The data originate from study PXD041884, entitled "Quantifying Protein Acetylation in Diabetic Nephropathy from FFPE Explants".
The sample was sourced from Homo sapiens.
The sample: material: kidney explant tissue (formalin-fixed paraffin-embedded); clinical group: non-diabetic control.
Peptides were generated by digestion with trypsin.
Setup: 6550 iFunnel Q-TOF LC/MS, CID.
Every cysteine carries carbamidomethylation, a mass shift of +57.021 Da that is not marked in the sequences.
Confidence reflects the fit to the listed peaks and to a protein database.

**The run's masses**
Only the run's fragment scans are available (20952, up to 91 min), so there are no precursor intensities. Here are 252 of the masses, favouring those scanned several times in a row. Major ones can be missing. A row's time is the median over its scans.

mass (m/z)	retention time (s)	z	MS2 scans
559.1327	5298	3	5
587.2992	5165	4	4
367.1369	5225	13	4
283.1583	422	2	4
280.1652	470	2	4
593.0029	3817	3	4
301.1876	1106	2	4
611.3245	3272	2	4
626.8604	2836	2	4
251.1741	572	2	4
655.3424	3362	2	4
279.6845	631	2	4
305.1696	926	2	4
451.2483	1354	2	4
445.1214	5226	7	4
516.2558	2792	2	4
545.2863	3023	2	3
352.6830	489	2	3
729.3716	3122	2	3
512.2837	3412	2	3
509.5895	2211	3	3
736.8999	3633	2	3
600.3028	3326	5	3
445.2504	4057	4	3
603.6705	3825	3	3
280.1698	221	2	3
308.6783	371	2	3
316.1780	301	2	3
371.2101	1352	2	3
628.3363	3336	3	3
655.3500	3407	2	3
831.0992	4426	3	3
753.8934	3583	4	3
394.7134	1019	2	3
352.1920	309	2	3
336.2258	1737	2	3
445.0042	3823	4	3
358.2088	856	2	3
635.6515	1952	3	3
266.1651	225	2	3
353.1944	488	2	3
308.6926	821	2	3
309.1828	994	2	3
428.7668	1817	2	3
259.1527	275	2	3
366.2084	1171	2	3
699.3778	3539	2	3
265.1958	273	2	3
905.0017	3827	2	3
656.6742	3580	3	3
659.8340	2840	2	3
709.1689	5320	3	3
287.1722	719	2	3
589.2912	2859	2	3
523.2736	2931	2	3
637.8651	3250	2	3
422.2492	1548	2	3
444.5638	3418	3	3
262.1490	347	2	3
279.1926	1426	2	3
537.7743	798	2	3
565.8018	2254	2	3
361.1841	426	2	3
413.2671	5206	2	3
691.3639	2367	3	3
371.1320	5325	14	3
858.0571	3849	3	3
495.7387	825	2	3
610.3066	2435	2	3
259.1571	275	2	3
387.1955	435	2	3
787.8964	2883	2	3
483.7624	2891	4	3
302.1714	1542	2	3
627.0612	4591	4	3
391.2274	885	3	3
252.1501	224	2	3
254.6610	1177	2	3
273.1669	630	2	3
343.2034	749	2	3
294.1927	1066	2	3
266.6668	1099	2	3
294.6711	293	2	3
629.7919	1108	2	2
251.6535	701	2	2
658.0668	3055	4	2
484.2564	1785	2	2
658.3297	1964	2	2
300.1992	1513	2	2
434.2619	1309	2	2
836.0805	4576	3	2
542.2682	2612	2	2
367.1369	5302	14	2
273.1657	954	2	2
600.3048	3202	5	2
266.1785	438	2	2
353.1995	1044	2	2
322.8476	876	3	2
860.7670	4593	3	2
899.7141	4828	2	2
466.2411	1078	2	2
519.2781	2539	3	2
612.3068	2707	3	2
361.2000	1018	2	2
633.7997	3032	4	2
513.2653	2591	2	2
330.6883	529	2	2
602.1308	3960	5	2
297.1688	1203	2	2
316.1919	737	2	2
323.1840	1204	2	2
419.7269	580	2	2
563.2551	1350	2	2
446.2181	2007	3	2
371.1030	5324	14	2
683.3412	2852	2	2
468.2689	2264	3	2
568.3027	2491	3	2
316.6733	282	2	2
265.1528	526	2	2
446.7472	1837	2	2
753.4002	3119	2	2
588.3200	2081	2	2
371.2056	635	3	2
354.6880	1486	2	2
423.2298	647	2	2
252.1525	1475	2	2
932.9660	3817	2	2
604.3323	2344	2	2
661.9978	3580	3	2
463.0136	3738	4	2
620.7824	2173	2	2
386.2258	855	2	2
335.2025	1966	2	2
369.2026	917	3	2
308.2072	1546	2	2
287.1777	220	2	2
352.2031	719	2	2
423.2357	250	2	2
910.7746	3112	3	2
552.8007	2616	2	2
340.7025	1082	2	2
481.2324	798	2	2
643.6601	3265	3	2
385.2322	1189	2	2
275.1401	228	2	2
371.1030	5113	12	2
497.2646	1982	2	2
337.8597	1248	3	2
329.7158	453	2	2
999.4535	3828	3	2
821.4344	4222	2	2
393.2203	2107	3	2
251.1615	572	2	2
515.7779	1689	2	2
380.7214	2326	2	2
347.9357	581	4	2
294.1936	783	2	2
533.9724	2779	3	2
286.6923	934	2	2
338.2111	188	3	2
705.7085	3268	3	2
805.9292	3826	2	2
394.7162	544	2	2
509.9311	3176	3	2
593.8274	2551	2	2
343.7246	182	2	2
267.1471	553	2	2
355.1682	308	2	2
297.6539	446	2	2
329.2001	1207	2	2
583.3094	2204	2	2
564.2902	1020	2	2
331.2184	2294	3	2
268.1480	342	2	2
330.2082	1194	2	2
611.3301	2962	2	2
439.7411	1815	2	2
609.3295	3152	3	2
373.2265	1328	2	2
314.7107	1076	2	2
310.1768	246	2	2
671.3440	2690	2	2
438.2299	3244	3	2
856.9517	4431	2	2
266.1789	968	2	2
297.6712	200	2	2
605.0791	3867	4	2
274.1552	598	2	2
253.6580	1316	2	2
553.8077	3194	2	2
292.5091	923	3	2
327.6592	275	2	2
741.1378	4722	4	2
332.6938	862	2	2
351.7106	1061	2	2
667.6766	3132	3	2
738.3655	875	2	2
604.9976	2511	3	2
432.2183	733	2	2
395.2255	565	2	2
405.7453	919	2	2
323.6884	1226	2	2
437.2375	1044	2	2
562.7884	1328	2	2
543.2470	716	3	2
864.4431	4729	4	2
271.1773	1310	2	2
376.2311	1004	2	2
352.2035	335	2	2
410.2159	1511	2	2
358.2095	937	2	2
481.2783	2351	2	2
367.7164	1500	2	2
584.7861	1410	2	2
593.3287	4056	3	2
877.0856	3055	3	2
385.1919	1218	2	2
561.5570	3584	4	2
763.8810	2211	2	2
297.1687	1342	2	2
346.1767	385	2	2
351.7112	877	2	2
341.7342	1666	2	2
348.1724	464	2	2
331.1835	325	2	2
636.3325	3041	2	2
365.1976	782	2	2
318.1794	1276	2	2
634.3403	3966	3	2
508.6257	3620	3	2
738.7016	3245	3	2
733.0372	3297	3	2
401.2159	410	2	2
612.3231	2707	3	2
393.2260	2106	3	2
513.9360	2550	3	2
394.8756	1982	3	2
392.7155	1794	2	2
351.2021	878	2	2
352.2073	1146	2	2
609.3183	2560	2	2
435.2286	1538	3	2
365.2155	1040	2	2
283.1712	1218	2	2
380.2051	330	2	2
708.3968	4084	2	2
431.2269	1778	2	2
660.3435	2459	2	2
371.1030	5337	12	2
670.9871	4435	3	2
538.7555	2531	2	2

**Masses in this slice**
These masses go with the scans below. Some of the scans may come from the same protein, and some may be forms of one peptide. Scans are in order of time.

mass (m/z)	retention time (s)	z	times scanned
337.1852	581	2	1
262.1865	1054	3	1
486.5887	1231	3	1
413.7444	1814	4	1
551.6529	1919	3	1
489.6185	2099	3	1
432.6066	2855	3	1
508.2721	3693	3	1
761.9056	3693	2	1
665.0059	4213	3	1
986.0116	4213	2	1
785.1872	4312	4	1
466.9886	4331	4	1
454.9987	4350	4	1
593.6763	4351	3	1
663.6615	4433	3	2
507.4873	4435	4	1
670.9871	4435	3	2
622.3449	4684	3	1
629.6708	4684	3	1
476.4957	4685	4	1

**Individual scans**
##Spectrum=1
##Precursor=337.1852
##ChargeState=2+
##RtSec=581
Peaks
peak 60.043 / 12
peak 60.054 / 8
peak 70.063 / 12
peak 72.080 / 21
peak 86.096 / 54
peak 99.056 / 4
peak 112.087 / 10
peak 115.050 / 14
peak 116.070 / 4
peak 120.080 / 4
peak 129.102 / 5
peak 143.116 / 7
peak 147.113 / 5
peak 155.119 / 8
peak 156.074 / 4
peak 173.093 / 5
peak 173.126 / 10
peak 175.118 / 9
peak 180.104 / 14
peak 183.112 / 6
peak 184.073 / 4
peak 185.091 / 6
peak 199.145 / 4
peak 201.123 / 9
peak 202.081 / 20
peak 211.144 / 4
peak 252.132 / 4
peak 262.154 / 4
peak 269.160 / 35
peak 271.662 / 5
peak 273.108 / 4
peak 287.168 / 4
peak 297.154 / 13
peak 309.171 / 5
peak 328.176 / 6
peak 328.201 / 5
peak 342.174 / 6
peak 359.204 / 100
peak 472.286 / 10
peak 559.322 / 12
Ion assignments: 175.118 y1 | 359.204 y3 | 472.286 y4 | 559.322 y5 | 115.050 b2 | 202.081 b3 | 342.174 y3-NH3 | 184.073 b3-H2O | 297.154 b4-H2O | 328.176 p-H2O 2+ | 173.126 internal-SL-CO | 183.112 internal-SL-H2O | 185.091 internal-PS | 201.123 internal-SL | 211.144 internal-LP | 60.043 Imm-S | 70.063 Imm-P | 86.096 Imm-L/I | 112.087 Imm-R-NH3
First choice: GGSLPSR [0.99]
Source protein: Basement membrane-specific heparan sulfate proteoglycan core protein (HSPG2, P98160)

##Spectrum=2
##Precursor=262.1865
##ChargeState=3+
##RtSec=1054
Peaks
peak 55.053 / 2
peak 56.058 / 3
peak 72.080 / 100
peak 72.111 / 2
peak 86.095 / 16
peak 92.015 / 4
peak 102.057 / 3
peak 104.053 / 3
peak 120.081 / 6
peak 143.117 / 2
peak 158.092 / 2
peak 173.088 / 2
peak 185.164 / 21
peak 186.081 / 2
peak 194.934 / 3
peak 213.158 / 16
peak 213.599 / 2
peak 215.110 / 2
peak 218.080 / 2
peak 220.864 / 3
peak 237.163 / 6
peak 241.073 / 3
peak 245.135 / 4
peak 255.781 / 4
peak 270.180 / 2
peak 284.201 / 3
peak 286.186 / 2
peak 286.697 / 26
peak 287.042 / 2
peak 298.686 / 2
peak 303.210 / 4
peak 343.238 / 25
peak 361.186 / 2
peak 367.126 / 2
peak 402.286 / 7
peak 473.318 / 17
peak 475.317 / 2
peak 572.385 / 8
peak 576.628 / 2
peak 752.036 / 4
Ion assignments: 303.210 y2 | 402.286 y3 | 473.318 y4 | 237.163 y4 2+ | 572.385 y5 | 286.697 y5 2+ | 343.238 y6 2+ | 213.158 b2 | 158.092 y1-NH3 | 286.186 y2-NH3 | 185.164 a2 | 270.180 internal-VAV | 72.080 Imm-V | 86.095 Imm-L/I
First choice: VLVAVKR [0.98]
Source protein: Electron transfer flavoprotein subunit beta (ETFB, P38117)

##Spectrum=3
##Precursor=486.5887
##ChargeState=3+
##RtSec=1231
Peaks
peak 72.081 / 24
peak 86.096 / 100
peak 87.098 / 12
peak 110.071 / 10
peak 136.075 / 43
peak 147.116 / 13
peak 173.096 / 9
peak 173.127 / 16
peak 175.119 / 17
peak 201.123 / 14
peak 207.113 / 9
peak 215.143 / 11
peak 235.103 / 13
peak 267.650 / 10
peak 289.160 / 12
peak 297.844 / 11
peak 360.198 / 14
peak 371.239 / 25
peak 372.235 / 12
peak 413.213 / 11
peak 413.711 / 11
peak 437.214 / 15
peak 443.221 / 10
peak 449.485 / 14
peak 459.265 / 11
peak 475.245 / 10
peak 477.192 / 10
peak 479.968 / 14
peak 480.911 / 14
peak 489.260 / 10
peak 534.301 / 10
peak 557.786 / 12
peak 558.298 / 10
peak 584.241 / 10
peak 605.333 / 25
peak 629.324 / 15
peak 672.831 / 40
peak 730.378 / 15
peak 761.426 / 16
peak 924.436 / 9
Ion assignments: 175.119 y1 | 371.239 y3 | 534.301 y4 | 605.333 y5 | 761.426 y7 | 629.324 y12 2+ | 672.831 y13 2+ | 201.123 b2 | 924.436 b10 | 173.127 a2 | 480.911 p-NH3 3+ | 72.081 Imm-V | 86.096 Imm-L/I | 110.071 Imm-H | 136.075 Imm-Y | 87.098 Imm-L/I iso1
First choice: LSGSHSQGVAYPVR [0.99]
Source protein: Basement membrane-specific heparan sulfate proteoglycan core protein (HSPG2, P98160)

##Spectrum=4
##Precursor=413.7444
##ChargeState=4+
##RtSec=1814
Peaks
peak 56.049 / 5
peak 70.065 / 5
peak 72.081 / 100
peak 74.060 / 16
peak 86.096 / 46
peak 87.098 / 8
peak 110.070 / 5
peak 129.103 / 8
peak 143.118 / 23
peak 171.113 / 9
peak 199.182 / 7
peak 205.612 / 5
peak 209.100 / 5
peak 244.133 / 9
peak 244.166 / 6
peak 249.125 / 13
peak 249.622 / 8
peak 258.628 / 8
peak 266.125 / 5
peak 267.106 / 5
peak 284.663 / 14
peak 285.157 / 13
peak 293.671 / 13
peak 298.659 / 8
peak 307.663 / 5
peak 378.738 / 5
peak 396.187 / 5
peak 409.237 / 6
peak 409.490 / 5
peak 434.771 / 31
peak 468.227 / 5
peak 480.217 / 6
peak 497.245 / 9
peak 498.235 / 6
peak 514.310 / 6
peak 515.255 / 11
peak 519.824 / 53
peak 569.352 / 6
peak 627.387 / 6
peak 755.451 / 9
Ion assignments: 74.060 y1 2+ | 244.166 y2 | 514.310 y4 | 627.387 y5 | 755.451 y6 | 434.771 y7 2+ | 519.824 y9 2+ | 569.352 y10 2+ | 515.255 b5 | 307.663 b6 2+ | 129.103 y1-H2O | 497.245 b5-H2O | 498.235 b5-NH3 | 249.125 b5-H2O 2+ | 249.622 b5-NH3 2+ | 298.659 b6-H2O 2+ | 409.237 p-H2O 4+ | 409.490 p-NH3 4+ | 143.118 internal-GL-CO | 171.113 internal-GL | 70.065 Imm-P | 72.081 Imm-V | 86.096 Imm-L/I | 87.098 Imm-L/I iso1
First choice: GKNNTVGLIQLNRPK [0.99]
Source protein: Enoyl-CoA hydratase, mitochondrial (ECHS1, P30084)

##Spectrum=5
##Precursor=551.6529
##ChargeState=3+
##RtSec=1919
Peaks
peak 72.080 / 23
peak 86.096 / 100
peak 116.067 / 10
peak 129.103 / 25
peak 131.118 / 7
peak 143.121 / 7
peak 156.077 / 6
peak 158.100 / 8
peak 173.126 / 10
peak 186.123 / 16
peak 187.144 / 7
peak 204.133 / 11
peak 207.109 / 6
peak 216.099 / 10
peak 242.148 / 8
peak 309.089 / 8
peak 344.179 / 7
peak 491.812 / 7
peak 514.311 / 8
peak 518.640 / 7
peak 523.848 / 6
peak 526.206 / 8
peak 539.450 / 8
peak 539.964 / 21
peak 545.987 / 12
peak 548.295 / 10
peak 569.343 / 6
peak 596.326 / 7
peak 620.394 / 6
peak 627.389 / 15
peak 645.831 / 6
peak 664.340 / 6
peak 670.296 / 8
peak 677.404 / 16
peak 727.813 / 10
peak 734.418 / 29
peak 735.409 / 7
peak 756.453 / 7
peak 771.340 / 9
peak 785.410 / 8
Ion assignments: -
First choice: not identified

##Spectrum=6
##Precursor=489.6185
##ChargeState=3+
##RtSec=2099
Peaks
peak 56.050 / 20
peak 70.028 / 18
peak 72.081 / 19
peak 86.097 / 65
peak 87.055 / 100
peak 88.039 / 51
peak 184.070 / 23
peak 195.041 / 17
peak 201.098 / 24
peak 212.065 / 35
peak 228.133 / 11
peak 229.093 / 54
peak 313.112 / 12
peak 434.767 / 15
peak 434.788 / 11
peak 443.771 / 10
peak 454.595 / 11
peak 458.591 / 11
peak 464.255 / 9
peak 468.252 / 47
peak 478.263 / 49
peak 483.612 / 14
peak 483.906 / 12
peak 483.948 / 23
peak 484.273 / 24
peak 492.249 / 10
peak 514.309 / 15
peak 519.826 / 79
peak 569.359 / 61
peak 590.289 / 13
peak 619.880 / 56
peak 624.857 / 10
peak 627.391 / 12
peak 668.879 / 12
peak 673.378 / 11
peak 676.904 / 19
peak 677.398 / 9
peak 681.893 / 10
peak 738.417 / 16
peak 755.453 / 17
Compared with scan 4, this peptide measures about 185.11 Da lighter. Shared peaks include scan 4's y4, y5, y6, y7 2+, y9 2+ and y10 2+.
Ion assignments: 514.309 y4 | 627.391 y5 | 755.453 y6 | 434.767 y7 2+ | 519.826 y9 2+ | 569.359 y10 2+ | 619.880 y11 2+ | 676.904 y12 2+ | 229.093 b2 | 738.417 y6-NH3 | 212.065 b2-NH3 | 313.112 b3-NH3 | 87.055 a1 | 201.098 a2 | 483.612 p-H2O 3+ | 483.948 p-NH3 3+ | 228.133 internal-LN | 72.081 Imm-V | 86.097 Imm-L/I
First choice: NNTVGLIQLNRPK [0.99]
Source protein: Enoyl-CoA hydratase, mitochondrial (ECHS1, P30084)

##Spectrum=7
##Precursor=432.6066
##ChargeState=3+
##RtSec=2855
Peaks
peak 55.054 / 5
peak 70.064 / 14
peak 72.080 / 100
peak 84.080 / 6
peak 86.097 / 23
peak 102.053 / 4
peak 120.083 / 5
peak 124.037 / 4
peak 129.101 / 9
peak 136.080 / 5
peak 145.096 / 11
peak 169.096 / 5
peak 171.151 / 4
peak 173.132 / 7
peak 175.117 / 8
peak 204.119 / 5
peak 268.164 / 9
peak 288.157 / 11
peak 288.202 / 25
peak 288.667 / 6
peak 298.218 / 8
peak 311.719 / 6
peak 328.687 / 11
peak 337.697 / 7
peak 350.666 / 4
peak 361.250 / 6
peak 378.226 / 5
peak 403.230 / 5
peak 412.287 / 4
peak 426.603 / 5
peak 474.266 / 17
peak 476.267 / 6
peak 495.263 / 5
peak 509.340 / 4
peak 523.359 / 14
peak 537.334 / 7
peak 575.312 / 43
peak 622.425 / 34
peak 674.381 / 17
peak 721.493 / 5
Ion assignments: 175.117 y1 | 288.202 y2 | 403.230 y3 | 474.266 y4 | 575.312 y5 | 288.157 y5 2+ | 674.381 y6 | 337.697 y6 2+ | 523.359 b5 | 622.425 b6 | 311.719 b6 2+ | 721.493 b7 | 361.250 b7 2+ | 328.687 y6-H2O 2+ | 378.226 y7-H2O 2+ | 426.603 p-H2O 3+ | 169.096 internal-PA | 268.164 internal-PAV | 70.064 Imm-P | 72.080 Imm-V | 84.080 Imm-K-NH3 | 86.097 Imm-L/I
First choice: LKLPAVVTADLR [0.99]
Source protein: Electron transfer flavoprotein subunit beta (ETFB, P38117)

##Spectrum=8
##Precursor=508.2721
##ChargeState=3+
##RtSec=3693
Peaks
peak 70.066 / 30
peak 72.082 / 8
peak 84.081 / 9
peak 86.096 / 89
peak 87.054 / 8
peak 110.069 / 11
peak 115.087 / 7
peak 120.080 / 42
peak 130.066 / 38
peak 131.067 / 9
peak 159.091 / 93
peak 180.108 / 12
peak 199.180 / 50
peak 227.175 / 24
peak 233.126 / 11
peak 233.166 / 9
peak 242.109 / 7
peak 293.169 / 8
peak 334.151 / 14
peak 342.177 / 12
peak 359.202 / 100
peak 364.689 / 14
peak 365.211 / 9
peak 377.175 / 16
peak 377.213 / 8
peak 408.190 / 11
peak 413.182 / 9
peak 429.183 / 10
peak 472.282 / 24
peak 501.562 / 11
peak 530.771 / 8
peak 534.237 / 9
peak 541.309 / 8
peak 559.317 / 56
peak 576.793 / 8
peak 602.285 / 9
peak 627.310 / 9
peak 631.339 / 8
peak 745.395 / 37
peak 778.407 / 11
Ion assignments: 359.202 y3 | 180.108 y3 2+ | 472.282 y4 | 559.317 y5 | 745.395 y6 | 576.793 y9 2+ | 227.175 b2 | 631.339 b6 | 778.407 b7 | 342.177 y3-NH3 | 541.309 y5-H2O | 364.689 y6-NH3 2+ | 199.180 a2 | 334.151 internal-FW | 408.190 internal-PYF | 70.066 Imm-P | 86.096 Imm-L/I | 120.080 Imm-F | 159.091 Imm-W
First choice: LLSGPYFWSLPSR [0.99]
Source protein: Basement membrane-specific heparan sulfate proteoglycan core protein (HSPG2, P98160)

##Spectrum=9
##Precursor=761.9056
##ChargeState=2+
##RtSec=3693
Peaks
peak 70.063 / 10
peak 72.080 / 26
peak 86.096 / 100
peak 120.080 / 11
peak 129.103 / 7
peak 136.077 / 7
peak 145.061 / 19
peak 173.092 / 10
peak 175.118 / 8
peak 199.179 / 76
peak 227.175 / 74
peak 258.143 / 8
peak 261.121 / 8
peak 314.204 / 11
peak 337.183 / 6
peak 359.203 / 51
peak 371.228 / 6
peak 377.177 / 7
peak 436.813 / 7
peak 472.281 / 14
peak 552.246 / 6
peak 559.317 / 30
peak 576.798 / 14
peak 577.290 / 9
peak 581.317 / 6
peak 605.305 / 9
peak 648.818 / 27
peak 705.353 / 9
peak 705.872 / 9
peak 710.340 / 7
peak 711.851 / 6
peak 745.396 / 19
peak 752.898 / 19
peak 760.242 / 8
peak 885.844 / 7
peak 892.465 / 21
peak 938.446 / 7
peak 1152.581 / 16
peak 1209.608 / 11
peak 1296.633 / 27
Same neutral mass as scan 8, in a different charge state and at about the same time. The peaks in common include that scan's b2, y3, y4, y5, y6 and y9 2+.
Ion assignments: 175.118 y1 | 359.203 y3 | 472.281 y4 | 559.317 y5 | 745.396 y6 | 892.465 y7 | 1152.581 y9 | 576.798 y9 2+ | 1209.608 y10 | 605.305 y10 2+ | 1296.633 y11 | 648.818 y11 2+ | 227.175 b2 | 314.204 b3 | 371.228 b4 | 199.179 a2 | 752.898 p-H2O 2+ | 145.061 internal-SG | 258.143 internal-LSG | 261.121 internal-PY | 70.063 Imm-P | 86.096 Imm-L/I | 120.080 Imm-F | 136.077 Imm-Y
First choice: LLSGPYFWSLPSR [0.99]
Source protein: Basement membrane-specific heparan sulfate proteoglycan core protein (HSPG2, P98160)

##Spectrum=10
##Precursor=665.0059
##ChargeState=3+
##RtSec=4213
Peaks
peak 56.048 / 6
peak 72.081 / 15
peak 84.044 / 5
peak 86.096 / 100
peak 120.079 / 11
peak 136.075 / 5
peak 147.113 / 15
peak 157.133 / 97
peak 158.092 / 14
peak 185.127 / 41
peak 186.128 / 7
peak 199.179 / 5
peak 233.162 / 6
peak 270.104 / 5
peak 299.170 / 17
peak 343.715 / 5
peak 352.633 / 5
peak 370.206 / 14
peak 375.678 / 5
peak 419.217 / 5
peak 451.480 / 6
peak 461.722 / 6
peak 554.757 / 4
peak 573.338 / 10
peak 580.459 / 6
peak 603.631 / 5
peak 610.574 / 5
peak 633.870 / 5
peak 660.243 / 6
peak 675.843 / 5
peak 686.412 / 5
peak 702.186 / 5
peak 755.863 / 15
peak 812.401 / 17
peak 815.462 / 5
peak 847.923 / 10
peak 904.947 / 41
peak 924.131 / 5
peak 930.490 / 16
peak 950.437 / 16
Ion assignments: 147.113 y1 | 573.338 y5 | 686.412 y6 | 343.715 y6 2+ | 815.462 y7 | 930.490 y8 | 675.843 y12 2+ | 755.863 y13 2+ | 812.401 y14 2+ | 847.923 y15 2+ | 904.947 y16 2+ | 603.631 y16 3+ | 185.127 b2 | 299.170 b3 | 370.206 b4 | 950.437 b9 | 157.133 a2 | 84.044 Imm-E-H2O | 86.096 Imm-L/I | 186.128 b2 iso1
First choice: ALNALCDGLIDELNQALK with a sodium ion in place of a proton (+21.982 Da); the site is not settled [0.90]
Source protein: Enoyl-CoA hydratase, mitochondrial (ECHS1, P30084)

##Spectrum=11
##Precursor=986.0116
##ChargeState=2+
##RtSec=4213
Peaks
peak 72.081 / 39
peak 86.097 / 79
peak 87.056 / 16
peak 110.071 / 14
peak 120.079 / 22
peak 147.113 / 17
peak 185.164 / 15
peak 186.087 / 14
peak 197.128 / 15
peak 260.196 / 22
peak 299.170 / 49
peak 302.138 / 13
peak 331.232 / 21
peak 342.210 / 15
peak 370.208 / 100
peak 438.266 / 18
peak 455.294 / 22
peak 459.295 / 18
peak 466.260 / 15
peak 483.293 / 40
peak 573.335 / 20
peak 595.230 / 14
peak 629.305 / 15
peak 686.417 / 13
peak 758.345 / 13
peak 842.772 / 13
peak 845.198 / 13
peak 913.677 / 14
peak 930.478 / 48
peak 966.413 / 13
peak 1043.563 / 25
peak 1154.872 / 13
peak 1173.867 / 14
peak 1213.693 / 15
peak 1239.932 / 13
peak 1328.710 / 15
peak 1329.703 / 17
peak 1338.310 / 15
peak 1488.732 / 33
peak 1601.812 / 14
Against scan 10, the neutral mass is about 21.99 Da lighter. The peaks in common include that scan's b3, b4, y1, y5, y6 and y8.
Ion assignments: 147.113 y1 | 260.196 y2 | 331.232 y3 | 459.295 y4 | 573.335 y5 | 686.417 y6 | 930.478 y8 | 1043.563 y9 | 1213.693 y11 | 1328.710 y12 | 1488.732 y13 | 1601.812 y14 | 299.170 b3 | 370.208 b4 | 483.293 b5 | 758.345 b7 | 466.260 b5-NH3 | 342.210 a4 | 455.294 a5 | 186.087 internal-NA | 86.097 Imm-L/I | 87.056 Imm-N | 1329.703 y12 iso1
First choice: ALNALCDGLIDELNQALK [0.99]
Source protein: Enoyl-CoA hydratase, mitochondrial (ECHS1, P30084)

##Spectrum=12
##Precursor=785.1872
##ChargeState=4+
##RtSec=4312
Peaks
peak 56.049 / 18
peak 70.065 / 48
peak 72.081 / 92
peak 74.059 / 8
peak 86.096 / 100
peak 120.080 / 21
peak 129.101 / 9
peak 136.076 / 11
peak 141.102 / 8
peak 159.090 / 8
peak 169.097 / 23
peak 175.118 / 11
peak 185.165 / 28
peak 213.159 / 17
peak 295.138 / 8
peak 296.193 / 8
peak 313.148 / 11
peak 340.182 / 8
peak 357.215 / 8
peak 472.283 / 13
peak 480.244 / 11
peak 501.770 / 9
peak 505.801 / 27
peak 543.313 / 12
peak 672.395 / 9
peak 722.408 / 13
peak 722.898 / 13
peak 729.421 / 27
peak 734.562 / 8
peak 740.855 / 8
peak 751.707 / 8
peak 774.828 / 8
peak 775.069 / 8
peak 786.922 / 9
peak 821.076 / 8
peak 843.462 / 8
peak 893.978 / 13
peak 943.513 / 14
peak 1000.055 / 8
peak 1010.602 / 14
Ion assignments: 175.118 y1 | 472.283 y4 | 672.395 y6 | 729.421 y7 | 1010.602 y10 | 505.801 y10 2+ | 786.922 y16 2+ | 843.462 y17 2+ | 893.978 y18 2+ | 943.513 y19 2+ | 1000.055 y20 2+ | 213.159 b2 | 357.215 b4 | 543.313 b6 | 185.165 a2 | 141.102 internal-PA-CO | 169.097 internal-PA | 313.148 internal-PAGS | 70.065 Imm-P | 72.081 Imm-V | 74.059 Imm-T | 86.096 Imm-L/I
First choice: VLGSSVPLEASVLVTIEPAGSVPALGVTPTVR with a sodium ion in place of a proton (+21.982 Da) (unlocalised) [0.40]
Source protein: Basement membrane-specific heparan sulfate proteoglycan core protein (HSPG2, P98160), if the peptide is right

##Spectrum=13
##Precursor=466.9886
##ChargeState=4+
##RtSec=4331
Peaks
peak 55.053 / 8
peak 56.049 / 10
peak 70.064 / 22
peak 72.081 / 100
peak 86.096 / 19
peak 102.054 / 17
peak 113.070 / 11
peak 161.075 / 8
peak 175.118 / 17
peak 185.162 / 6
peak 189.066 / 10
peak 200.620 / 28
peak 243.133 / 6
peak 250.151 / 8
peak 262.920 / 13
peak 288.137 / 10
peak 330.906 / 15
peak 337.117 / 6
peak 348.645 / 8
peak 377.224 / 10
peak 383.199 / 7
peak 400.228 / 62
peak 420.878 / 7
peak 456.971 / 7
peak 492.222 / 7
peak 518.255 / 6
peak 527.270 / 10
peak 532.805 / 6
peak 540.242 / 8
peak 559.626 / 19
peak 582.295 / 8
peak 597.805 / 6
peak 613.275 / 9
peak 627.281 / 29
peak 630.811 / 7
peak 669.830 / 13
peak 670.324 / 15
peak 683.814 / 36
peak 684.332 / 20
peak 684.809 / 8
Ion assignments: 175.118 y1 | 400.228 y3 | 200.620 y3 2+ | 250.151 y4 2+ | 582.295 y10 2+ | 630.811 y11 2+ | 189.066 b2 | 288.137 b3 | 492.222 b5 | 383.199 y3-NH3 | 161.075 a2 | 243.133 internal-LE | 70.064 Imm-P | 72.081 Imm-V | 86.096 Imm-L/I | 102.054 Imm-E
First choice: GMVFGIPDGVLELVPQR plus a calcium ion in place of two protons (+37.947 Da), site not determined [0.90]
Source protein: Basement membrane-specific heparan sulfate proteoglycan core protein (HSPG2, P98160)

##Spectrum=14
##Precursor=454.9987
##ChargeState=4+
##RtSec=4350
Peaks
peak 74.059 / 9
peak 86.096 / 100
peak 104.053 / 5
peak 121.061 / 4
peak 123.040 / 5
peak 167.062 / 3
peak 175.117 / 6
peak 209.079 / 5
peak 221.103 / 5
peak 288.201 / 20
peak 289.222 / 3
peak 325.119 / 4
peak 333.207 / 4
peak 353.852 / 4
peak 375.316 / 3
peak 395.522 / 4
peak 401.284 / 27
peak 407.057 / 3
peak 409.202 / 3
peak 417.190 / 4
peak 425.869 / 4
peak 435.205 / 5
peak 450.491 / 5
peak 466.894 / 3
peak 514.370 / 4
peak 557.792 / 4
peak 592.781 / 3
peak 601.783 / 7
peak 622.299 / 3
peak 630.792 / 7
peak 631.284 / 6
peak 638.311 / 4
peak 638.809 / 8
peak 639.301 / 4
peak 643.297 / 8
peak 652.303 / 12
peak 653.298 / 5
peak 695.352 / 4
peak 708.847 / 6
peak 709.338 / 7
Ion assignments: 175.117 y1 | 288.201 y2 | 401.284 y3 | 514.370 y4 | 695.352 b6 | 601.783 b11 2+ | 652.303 b12 2+ | 708.847 b13 2+ | 592.781 b11-H2O 2+ | 643.297 b12-H2O 2+ | 450.491 p-H2O 4+ | 74.059 Imm-T | 86.096 Imm-L/I | 104.053 Imm-M
First choice: EHLLMALAGIDTLLIR + a potassium ion in place of a proton (+37.956 Da) (site open) [0.40]
Source protein: Basement membrane-specific heparan sulfate proteoglycan core protein (HSPG2, P98160), if the peptide is right

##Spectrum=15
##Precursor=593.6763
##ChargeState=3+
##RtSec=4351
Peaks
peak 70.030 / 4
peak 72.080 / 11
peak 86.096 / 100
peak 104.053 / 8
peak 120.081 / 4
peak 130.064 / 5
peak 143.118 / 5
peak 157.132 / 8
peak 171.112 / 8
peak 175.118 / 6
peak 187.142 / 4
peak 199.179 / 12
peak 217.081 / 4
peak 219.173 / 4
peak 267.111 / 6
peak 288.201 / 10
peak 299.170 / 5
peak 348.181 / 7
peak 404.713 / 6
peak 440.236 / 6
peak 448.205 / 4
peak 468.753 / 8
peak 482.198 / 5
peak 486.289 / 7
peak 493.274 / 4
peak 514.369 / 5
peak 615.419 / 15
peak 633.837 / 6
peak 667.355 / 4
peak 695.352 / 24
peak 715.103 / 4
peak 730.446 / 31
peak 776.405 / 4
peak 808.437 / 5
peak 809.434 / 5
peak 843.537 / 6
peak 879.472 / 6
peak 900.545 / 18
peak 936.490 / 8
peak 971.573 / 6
Ion assignments: 175.118 y1 | 288.201 y2 | 514.369 y4 | 615.419 y5 | 730.446 y6 | 843.537 y7 | 900.545 y8 | 971.573 y9 | 486.289 y9 2+ | 267.111 b2 | 493.274 b4 | 695.352 b6 | 348.181 b6 2+ | 808.437 b7 | 879.472 b8 | 440.236 b8 2+ | 936.490 b9 | 468.753 b9 2+ | 667.355 a6 | 143.118 internal-GI-CO | 171.112 internal-GI | 217.081 internal-DT | 86.096 Imm-L/I | 104.053 Imm-M | 809.434 b7 iso1
First choice: EHLLMALAGIDTLLIR [0.98]
Source protein: Basement membrane-specific heparan sulfate proteoglycan core protein (HSPG2, P98160)

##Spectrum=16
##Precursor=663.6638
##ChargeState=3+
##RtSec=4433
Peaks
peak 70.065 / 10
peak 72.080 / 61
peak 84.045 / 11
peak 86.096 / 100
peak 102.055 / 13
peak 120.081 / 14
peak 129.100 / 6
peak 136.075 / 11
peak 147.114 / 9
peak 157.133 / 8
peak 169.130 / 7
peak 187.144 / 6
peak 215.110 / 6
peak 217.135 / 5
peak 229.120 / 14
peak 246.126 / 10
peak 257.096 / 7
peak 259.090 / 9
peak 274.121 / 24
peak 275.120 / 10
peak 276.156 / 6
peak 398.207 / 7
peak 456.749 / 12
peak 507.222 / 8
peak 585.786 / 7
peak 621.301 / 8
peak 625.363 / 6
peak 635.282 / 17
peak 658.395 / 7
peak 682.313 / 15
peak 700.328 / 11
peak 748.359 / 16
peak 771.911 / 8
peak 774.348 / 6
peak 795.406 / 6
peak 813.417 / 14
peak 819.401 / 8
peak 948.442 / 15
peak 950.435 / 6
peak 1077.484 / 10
Ion assignments: 147.114 y1 | 276.156 y2 | 507.222 y4 | 635.282 y5 | 748.359 y6 | 819.401 y7 | 948.442 y8 | 1077.484 y9 | 274.121 b2 | 700.328 b6 | 813.417 b7 | 682.313 b6-H2O | 795.406 b7-H2O | 246.126 a2 | 229.120 internal-VE | 259.090 internal-EE | 70.065 Imm-P | 72.080 Imm-V | 84.045 Imm-E-H2O | 86.096 Imm-L/I | 102.055 Imm-E
First choice: ICPVETLVEEAIQCAEK [0.99]
Source protein: Enoyl-CoA hydratase, mitochondrial (ECHS1, P30084)

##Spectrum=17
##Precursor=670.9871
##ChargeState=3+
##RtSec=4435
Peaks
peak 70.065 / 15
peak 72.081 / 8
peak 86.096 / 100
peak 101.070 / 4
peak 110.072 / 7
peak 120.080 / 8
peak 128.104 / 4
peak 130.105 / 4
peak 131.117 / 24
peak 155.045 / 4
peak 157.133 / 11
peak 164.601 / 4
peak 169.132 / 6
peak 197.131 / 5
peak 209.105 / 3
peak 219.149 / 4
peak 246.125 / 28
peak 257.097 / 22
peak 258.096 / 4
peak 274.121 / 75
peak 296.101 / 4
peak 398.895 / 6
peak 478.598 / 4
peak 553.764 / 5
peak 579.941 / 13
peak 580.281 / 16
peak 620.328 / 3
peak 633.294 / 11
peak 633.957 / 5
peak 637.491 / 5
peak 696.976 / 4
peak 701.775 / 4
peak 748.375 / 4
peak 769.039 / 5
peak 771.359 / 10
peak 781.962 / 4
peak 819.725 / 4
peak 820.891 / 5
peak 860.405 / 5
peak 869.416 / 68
Ion assignments: 771.359 y13 2+ | 820.891 y14 2+ | 869.416 y15 2+ | 633.294 y16 3+ | 274.121 b2 | 860.405 y15-H2O 2+ | 246.125 a2 | 70.065 Imm-P | 72.081 Imm-V | 86.096 Imm-L/I | 101.070 Imm-Q
First choice: ICPVETLVEEAIQCAEK with a sodium ion in place of a proton (+21.982 Da); the site is not settled [0.25]
Source protein: Enoyl-CoA hydratase, mitochondrial (ECHS1, P30084), if the peptide is right

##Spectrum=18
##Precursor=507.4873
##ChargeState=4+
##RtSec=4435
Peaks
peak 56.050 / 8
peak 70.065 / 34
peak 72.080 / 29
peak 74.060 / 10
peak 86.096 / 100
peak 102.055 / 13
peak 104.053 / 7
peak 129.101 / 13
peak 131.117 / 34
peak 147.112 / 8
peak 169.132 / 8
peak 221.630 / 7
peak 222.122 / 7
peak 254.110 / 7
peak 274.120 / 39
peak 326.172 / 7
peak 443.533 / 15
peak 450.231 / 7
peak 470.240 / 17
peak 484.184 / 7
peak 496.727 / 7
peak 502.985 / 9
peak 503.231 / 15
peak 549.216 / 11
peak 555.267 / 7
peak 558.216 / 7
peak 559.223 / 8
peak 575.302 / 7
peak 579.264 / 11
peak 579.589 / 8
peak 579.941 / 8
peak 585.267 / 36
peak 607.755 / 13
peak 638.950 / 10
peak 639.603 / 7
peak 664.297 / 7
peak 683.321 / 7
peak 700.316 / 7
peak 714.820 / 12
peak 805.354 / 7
Ion assignments: 147.112 y1 | 74.060 y1 2+ | 558.216 y9 2+ | 607.755 y10 2+ | 664.297 y11 2+ | 714.820 y12 2+ | 274.120 b2 | 470.240 b4 | 129.101 y1-H2O | 549.216 y9-H2O 2+ | 502.985 p-H2O 4+ | 503.231 p-NH3 4+ | 326.172 internal-PVE | 70.065 Imm-P | 72.080 Imm-V | 86.096 Imm-L/I | 102.055 Imm-E
First choice: ICPVETLVEEAIQCAEK and a potassium ion in place of a proton (+37.956 Da), position not fixed by the fragments [0.40]
Source protein: Enoyl-CoA hydratase, mitochondrial (ECHS1, P30084), if the peptide is right

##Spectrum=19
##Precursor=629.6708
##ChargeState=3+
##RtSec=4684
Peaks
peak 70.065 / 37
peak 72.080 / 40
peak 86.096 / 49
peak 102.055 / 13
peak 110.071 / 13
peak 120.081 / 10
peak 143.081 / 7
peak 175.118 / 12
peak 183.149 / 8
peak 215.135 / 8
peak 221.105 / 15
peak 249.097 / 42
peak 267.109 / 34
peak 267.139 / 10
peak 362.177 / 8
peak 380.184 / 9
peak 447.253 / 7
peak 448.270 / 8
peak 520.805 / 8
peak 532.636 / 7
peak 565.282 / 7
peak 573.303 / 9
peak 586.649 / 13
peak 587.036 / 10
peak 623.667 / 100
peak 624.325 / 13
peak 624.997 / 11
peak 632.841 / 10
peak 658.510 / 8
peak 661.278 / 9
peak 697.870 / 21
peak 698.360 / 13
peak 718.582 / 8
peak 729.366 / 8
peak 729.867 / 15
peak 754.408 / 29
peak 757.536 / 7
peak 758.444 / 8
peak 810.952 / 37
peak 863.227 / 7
Ion assignments: 175.118 y1 | 758.444 y6 | 697.870 y12 2+ | 754.408 y13 2+ | 810.952 y14 2+ | 267.109 b2 | 624.325 b5 | 565.282 b10 2+ | 249.097 b2-H2O | 362.177 b3-H2O | 102.055 a1 | 623.667 p-H2O 3+ | 86.096 Imm-L/I | 110.071 Imm-H
First choice: EHLLMALADLDELLIR plus a sodium ion in place of a proton (+21.982 Da), site not determined [0.25]
Source protein: Basement membrane-specific heparan sulfate proteoglycan core protein (HSPG2, P98160), if the peptide is right

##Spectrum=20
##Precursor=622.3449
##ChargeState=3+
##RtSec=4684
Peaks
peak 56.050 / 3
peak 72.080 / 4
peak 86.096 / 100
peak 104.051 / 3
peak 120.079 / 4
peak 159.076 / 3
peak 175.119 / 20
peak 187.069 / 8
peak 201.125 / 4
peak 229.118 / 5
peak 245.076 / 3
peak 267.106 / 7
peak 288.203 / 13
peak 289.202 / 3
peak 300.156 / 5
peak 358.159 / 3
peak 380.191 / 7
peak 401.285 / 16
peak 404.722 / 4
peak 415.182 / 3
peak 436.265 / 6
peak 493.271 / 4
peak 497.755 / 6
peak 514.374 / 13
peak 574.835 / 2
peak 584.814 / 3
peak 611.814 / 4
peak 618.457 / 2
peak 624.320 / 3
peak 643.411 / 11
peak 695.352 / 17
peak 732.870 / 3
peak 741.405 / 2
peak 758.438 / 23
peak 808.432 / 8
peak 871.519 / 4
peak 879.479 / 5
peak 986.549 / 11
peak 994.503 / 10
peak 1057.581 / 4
Ion assignments: 175.119 y1 | 288.203 y2 | 401.285 y3 | 514.374 y4 | 643.411 y5 | 758.438 y6 | 871.519 y7 | 436.265 y7 2+ | 986.549 y8 | 1057.581 y9 | 267.106 b2 | 380.191 b3 | 493.271 b4 | 624.320 b5 | 695.352 b6 | 808.432 b7 | 404.722 b7 2+ | 879.479 b8 | 994.503 b9 | 497.755 b9 2+ | 611.814 b11 2+ | 732.870 b13 2+ | 741.405 y6-NH3 | 159.076 internal-AD-CO | 187.069 internal-AD | 201.125 internal-DL-CO | 229.118 internal-DL | 245.076 internal-DE | 300.156 internal-LAD | 358.159 internal-LDE | 415.182 internal-ADLD | 86.096 Imm-L/I | 104.051 Imm-M
First choice: EHLLMALADLDELLIR [0.98]
Source protein: Basement membrane-specific heparan sulfate proteoglycan core protein (HSPG2, P98160)

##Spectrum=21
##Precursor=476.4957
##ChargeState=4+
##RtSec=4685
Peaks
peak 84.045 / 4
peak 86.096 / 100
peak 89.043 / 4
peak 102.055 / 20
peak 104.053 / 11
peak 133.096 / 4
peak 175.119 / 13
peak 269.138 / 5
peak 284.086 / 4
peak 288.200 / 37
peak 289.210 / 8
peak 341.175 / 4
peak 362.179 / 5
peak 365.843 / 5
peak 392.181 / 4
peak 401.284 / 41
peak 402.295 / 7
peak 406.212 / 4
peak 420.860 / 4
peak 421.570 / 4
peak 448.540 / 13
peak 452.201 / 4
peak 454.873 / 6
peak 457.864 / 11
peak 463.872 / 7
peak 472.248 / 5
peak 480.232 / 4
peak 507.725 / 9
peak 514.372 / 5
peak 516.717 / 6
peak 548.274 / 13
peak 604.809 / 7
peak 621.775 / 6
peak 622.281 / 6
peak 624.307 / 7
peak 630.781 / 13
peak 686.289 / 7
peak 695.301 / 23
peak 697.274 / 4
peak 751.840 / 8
Relative to scan 20, the neutral mass is about 37.94 Da heavier. Recurring here: that scan's b5, y1, y2, y3 and y4. Shifted by that mass, divided by the ion's charge: scan 20's b9 2+ to 516.717, b11 2+ to 630.781, b13 2+ to 751.840.
Ion assignments: 175.119 y1 | 288.200 y2 | 401.284 y3 | 514.372 y4 | 548.274 y9 2+ | 604.809 y10 2+ | 624.307 b5 | 516.717 b9 2+ | 630.781 b11 2+ | 695.301 b12 2+ | 751.840 b13 2+ | 362.179 b3-H2O | 507.725 b9-H2O 2+ | 621.775 b11-H2O 2+ | 686.289 b12-H2O 2+ | 102.055 a1 | 472.248 p-NH3 4+ | 84.045 Imm-E-H2O | 86.096 Imm-L/I | 104.053 Imm-M | 622.281 b11-H2O 2+ iso1
First choice: EHLLMALADLDELLIR with a calcium ion in place of two protons (+37.947 Da) (unlocalised) [0.90]
Source protein: Basement membrane-specific heparan sulfate proteoglycan core protein (HSPG2, P98160)

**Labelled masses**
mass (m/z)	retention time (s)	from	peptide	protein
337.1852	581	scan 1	GGSLPSR	HSPG2
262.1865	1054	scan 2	VLVAVKR	ETFB
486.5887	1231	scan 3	LSGSHSQGVAYPVR	HSPG2
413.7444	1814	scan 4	GKNNTVGLIQLNRPK	ECHS1
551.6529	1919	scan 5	unlabelled	-
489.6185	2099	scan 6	NNTVGLIQLNRPK	ECHS1
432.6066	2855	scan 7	LKLPAVVTADLR	ETFB
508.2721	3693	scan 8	LLSGPYFWSLPSR	HSPG2
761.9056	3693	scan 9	LLSGPYFWSLPSR	HSPG2
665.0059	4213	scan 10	ALNALCDGLIDELNQALK with a sodium ion in place of a proton (+21.982 Da); the site is not settled	ECHS1
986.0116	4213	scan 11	ALNALCDGLIDELNQALK	ECHS1
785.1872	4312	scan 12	VLGSSVPLEASVLVTIEPAGSVPALGVTPTVR with a sodium ion in place of a proton (+21.982 Da); the site is not settled (only a guess)	HSPG2, if the peptide is right
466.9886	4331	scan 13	GMVFGIPDGVLELVPQR with a calcium ion in place of two protons (+37.947 Da) (unlocalised)	HSPG2
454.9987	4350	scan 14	EHLLMALAGIDTLLIR plus a potassium ion in place of a proton (+37.956 Da), site not determined (only a guess)	HSPG2, if the peptide is right
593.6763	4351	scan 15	EHLLMALAGIDTLLIR	HSPG2
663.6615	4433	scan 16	ICPVETLVEEAIQCAEK	ECHS1
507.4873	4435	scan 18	ICPVETLVEEAIQCAEK with a potassium ion in place of a proton (+37.956 Da); the site is not settled (only a guess)	ECHS1, if the peptide is right
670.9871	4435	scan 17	ICPVETLVEEAIQCAEK, carrying a sodium ion in place of a proton (+21.982 Da) at an undetermined site (only a guess)	ECHS1, if the peptide is right
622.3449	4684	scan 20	EHLLMALADLDELLIR	HSPG2
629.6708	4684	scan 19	EHLLMALADLDELLIR + a sodium ion in place of a proton (+21.982 Da) (site open) (only a guess)	HSPG2, if the peptide is right
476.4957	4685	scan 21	EHLLMALADLDELLIR with a calcium ion in place of two protons (+37.947 Da) (unlocalised)	HSPG2

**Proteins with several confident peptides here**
- Scans 1, 3, 8, 9, 13, 15, 20 and 21: 6 peptides of Basement membrane-specific heparan sulfate proteoglycan core protein (HSPG2, P98160). These scans cover residues 486-502, 984-996, 1075-1090, 1479-1494, 2524-2537 and 2571-2577 of its 4391 residues. Scans 12, 14 and 19 may belong here too.
- Scans 2 and 7: 2 peptides of Electron transfer flavoprotein subunit beta (ETFB, P38117). These scans cover residues 6-12 and 175-186 of its 255 residues.
- Scans 4, 6, 10, 11 and 16: 4 peptides of Enoyl-CoA hydratase, mitochondrial (ECHS1, P30084). These scans cover residues 42-74 and 212-228 of its 290 residues. Scans 17 and 18 may belong here too.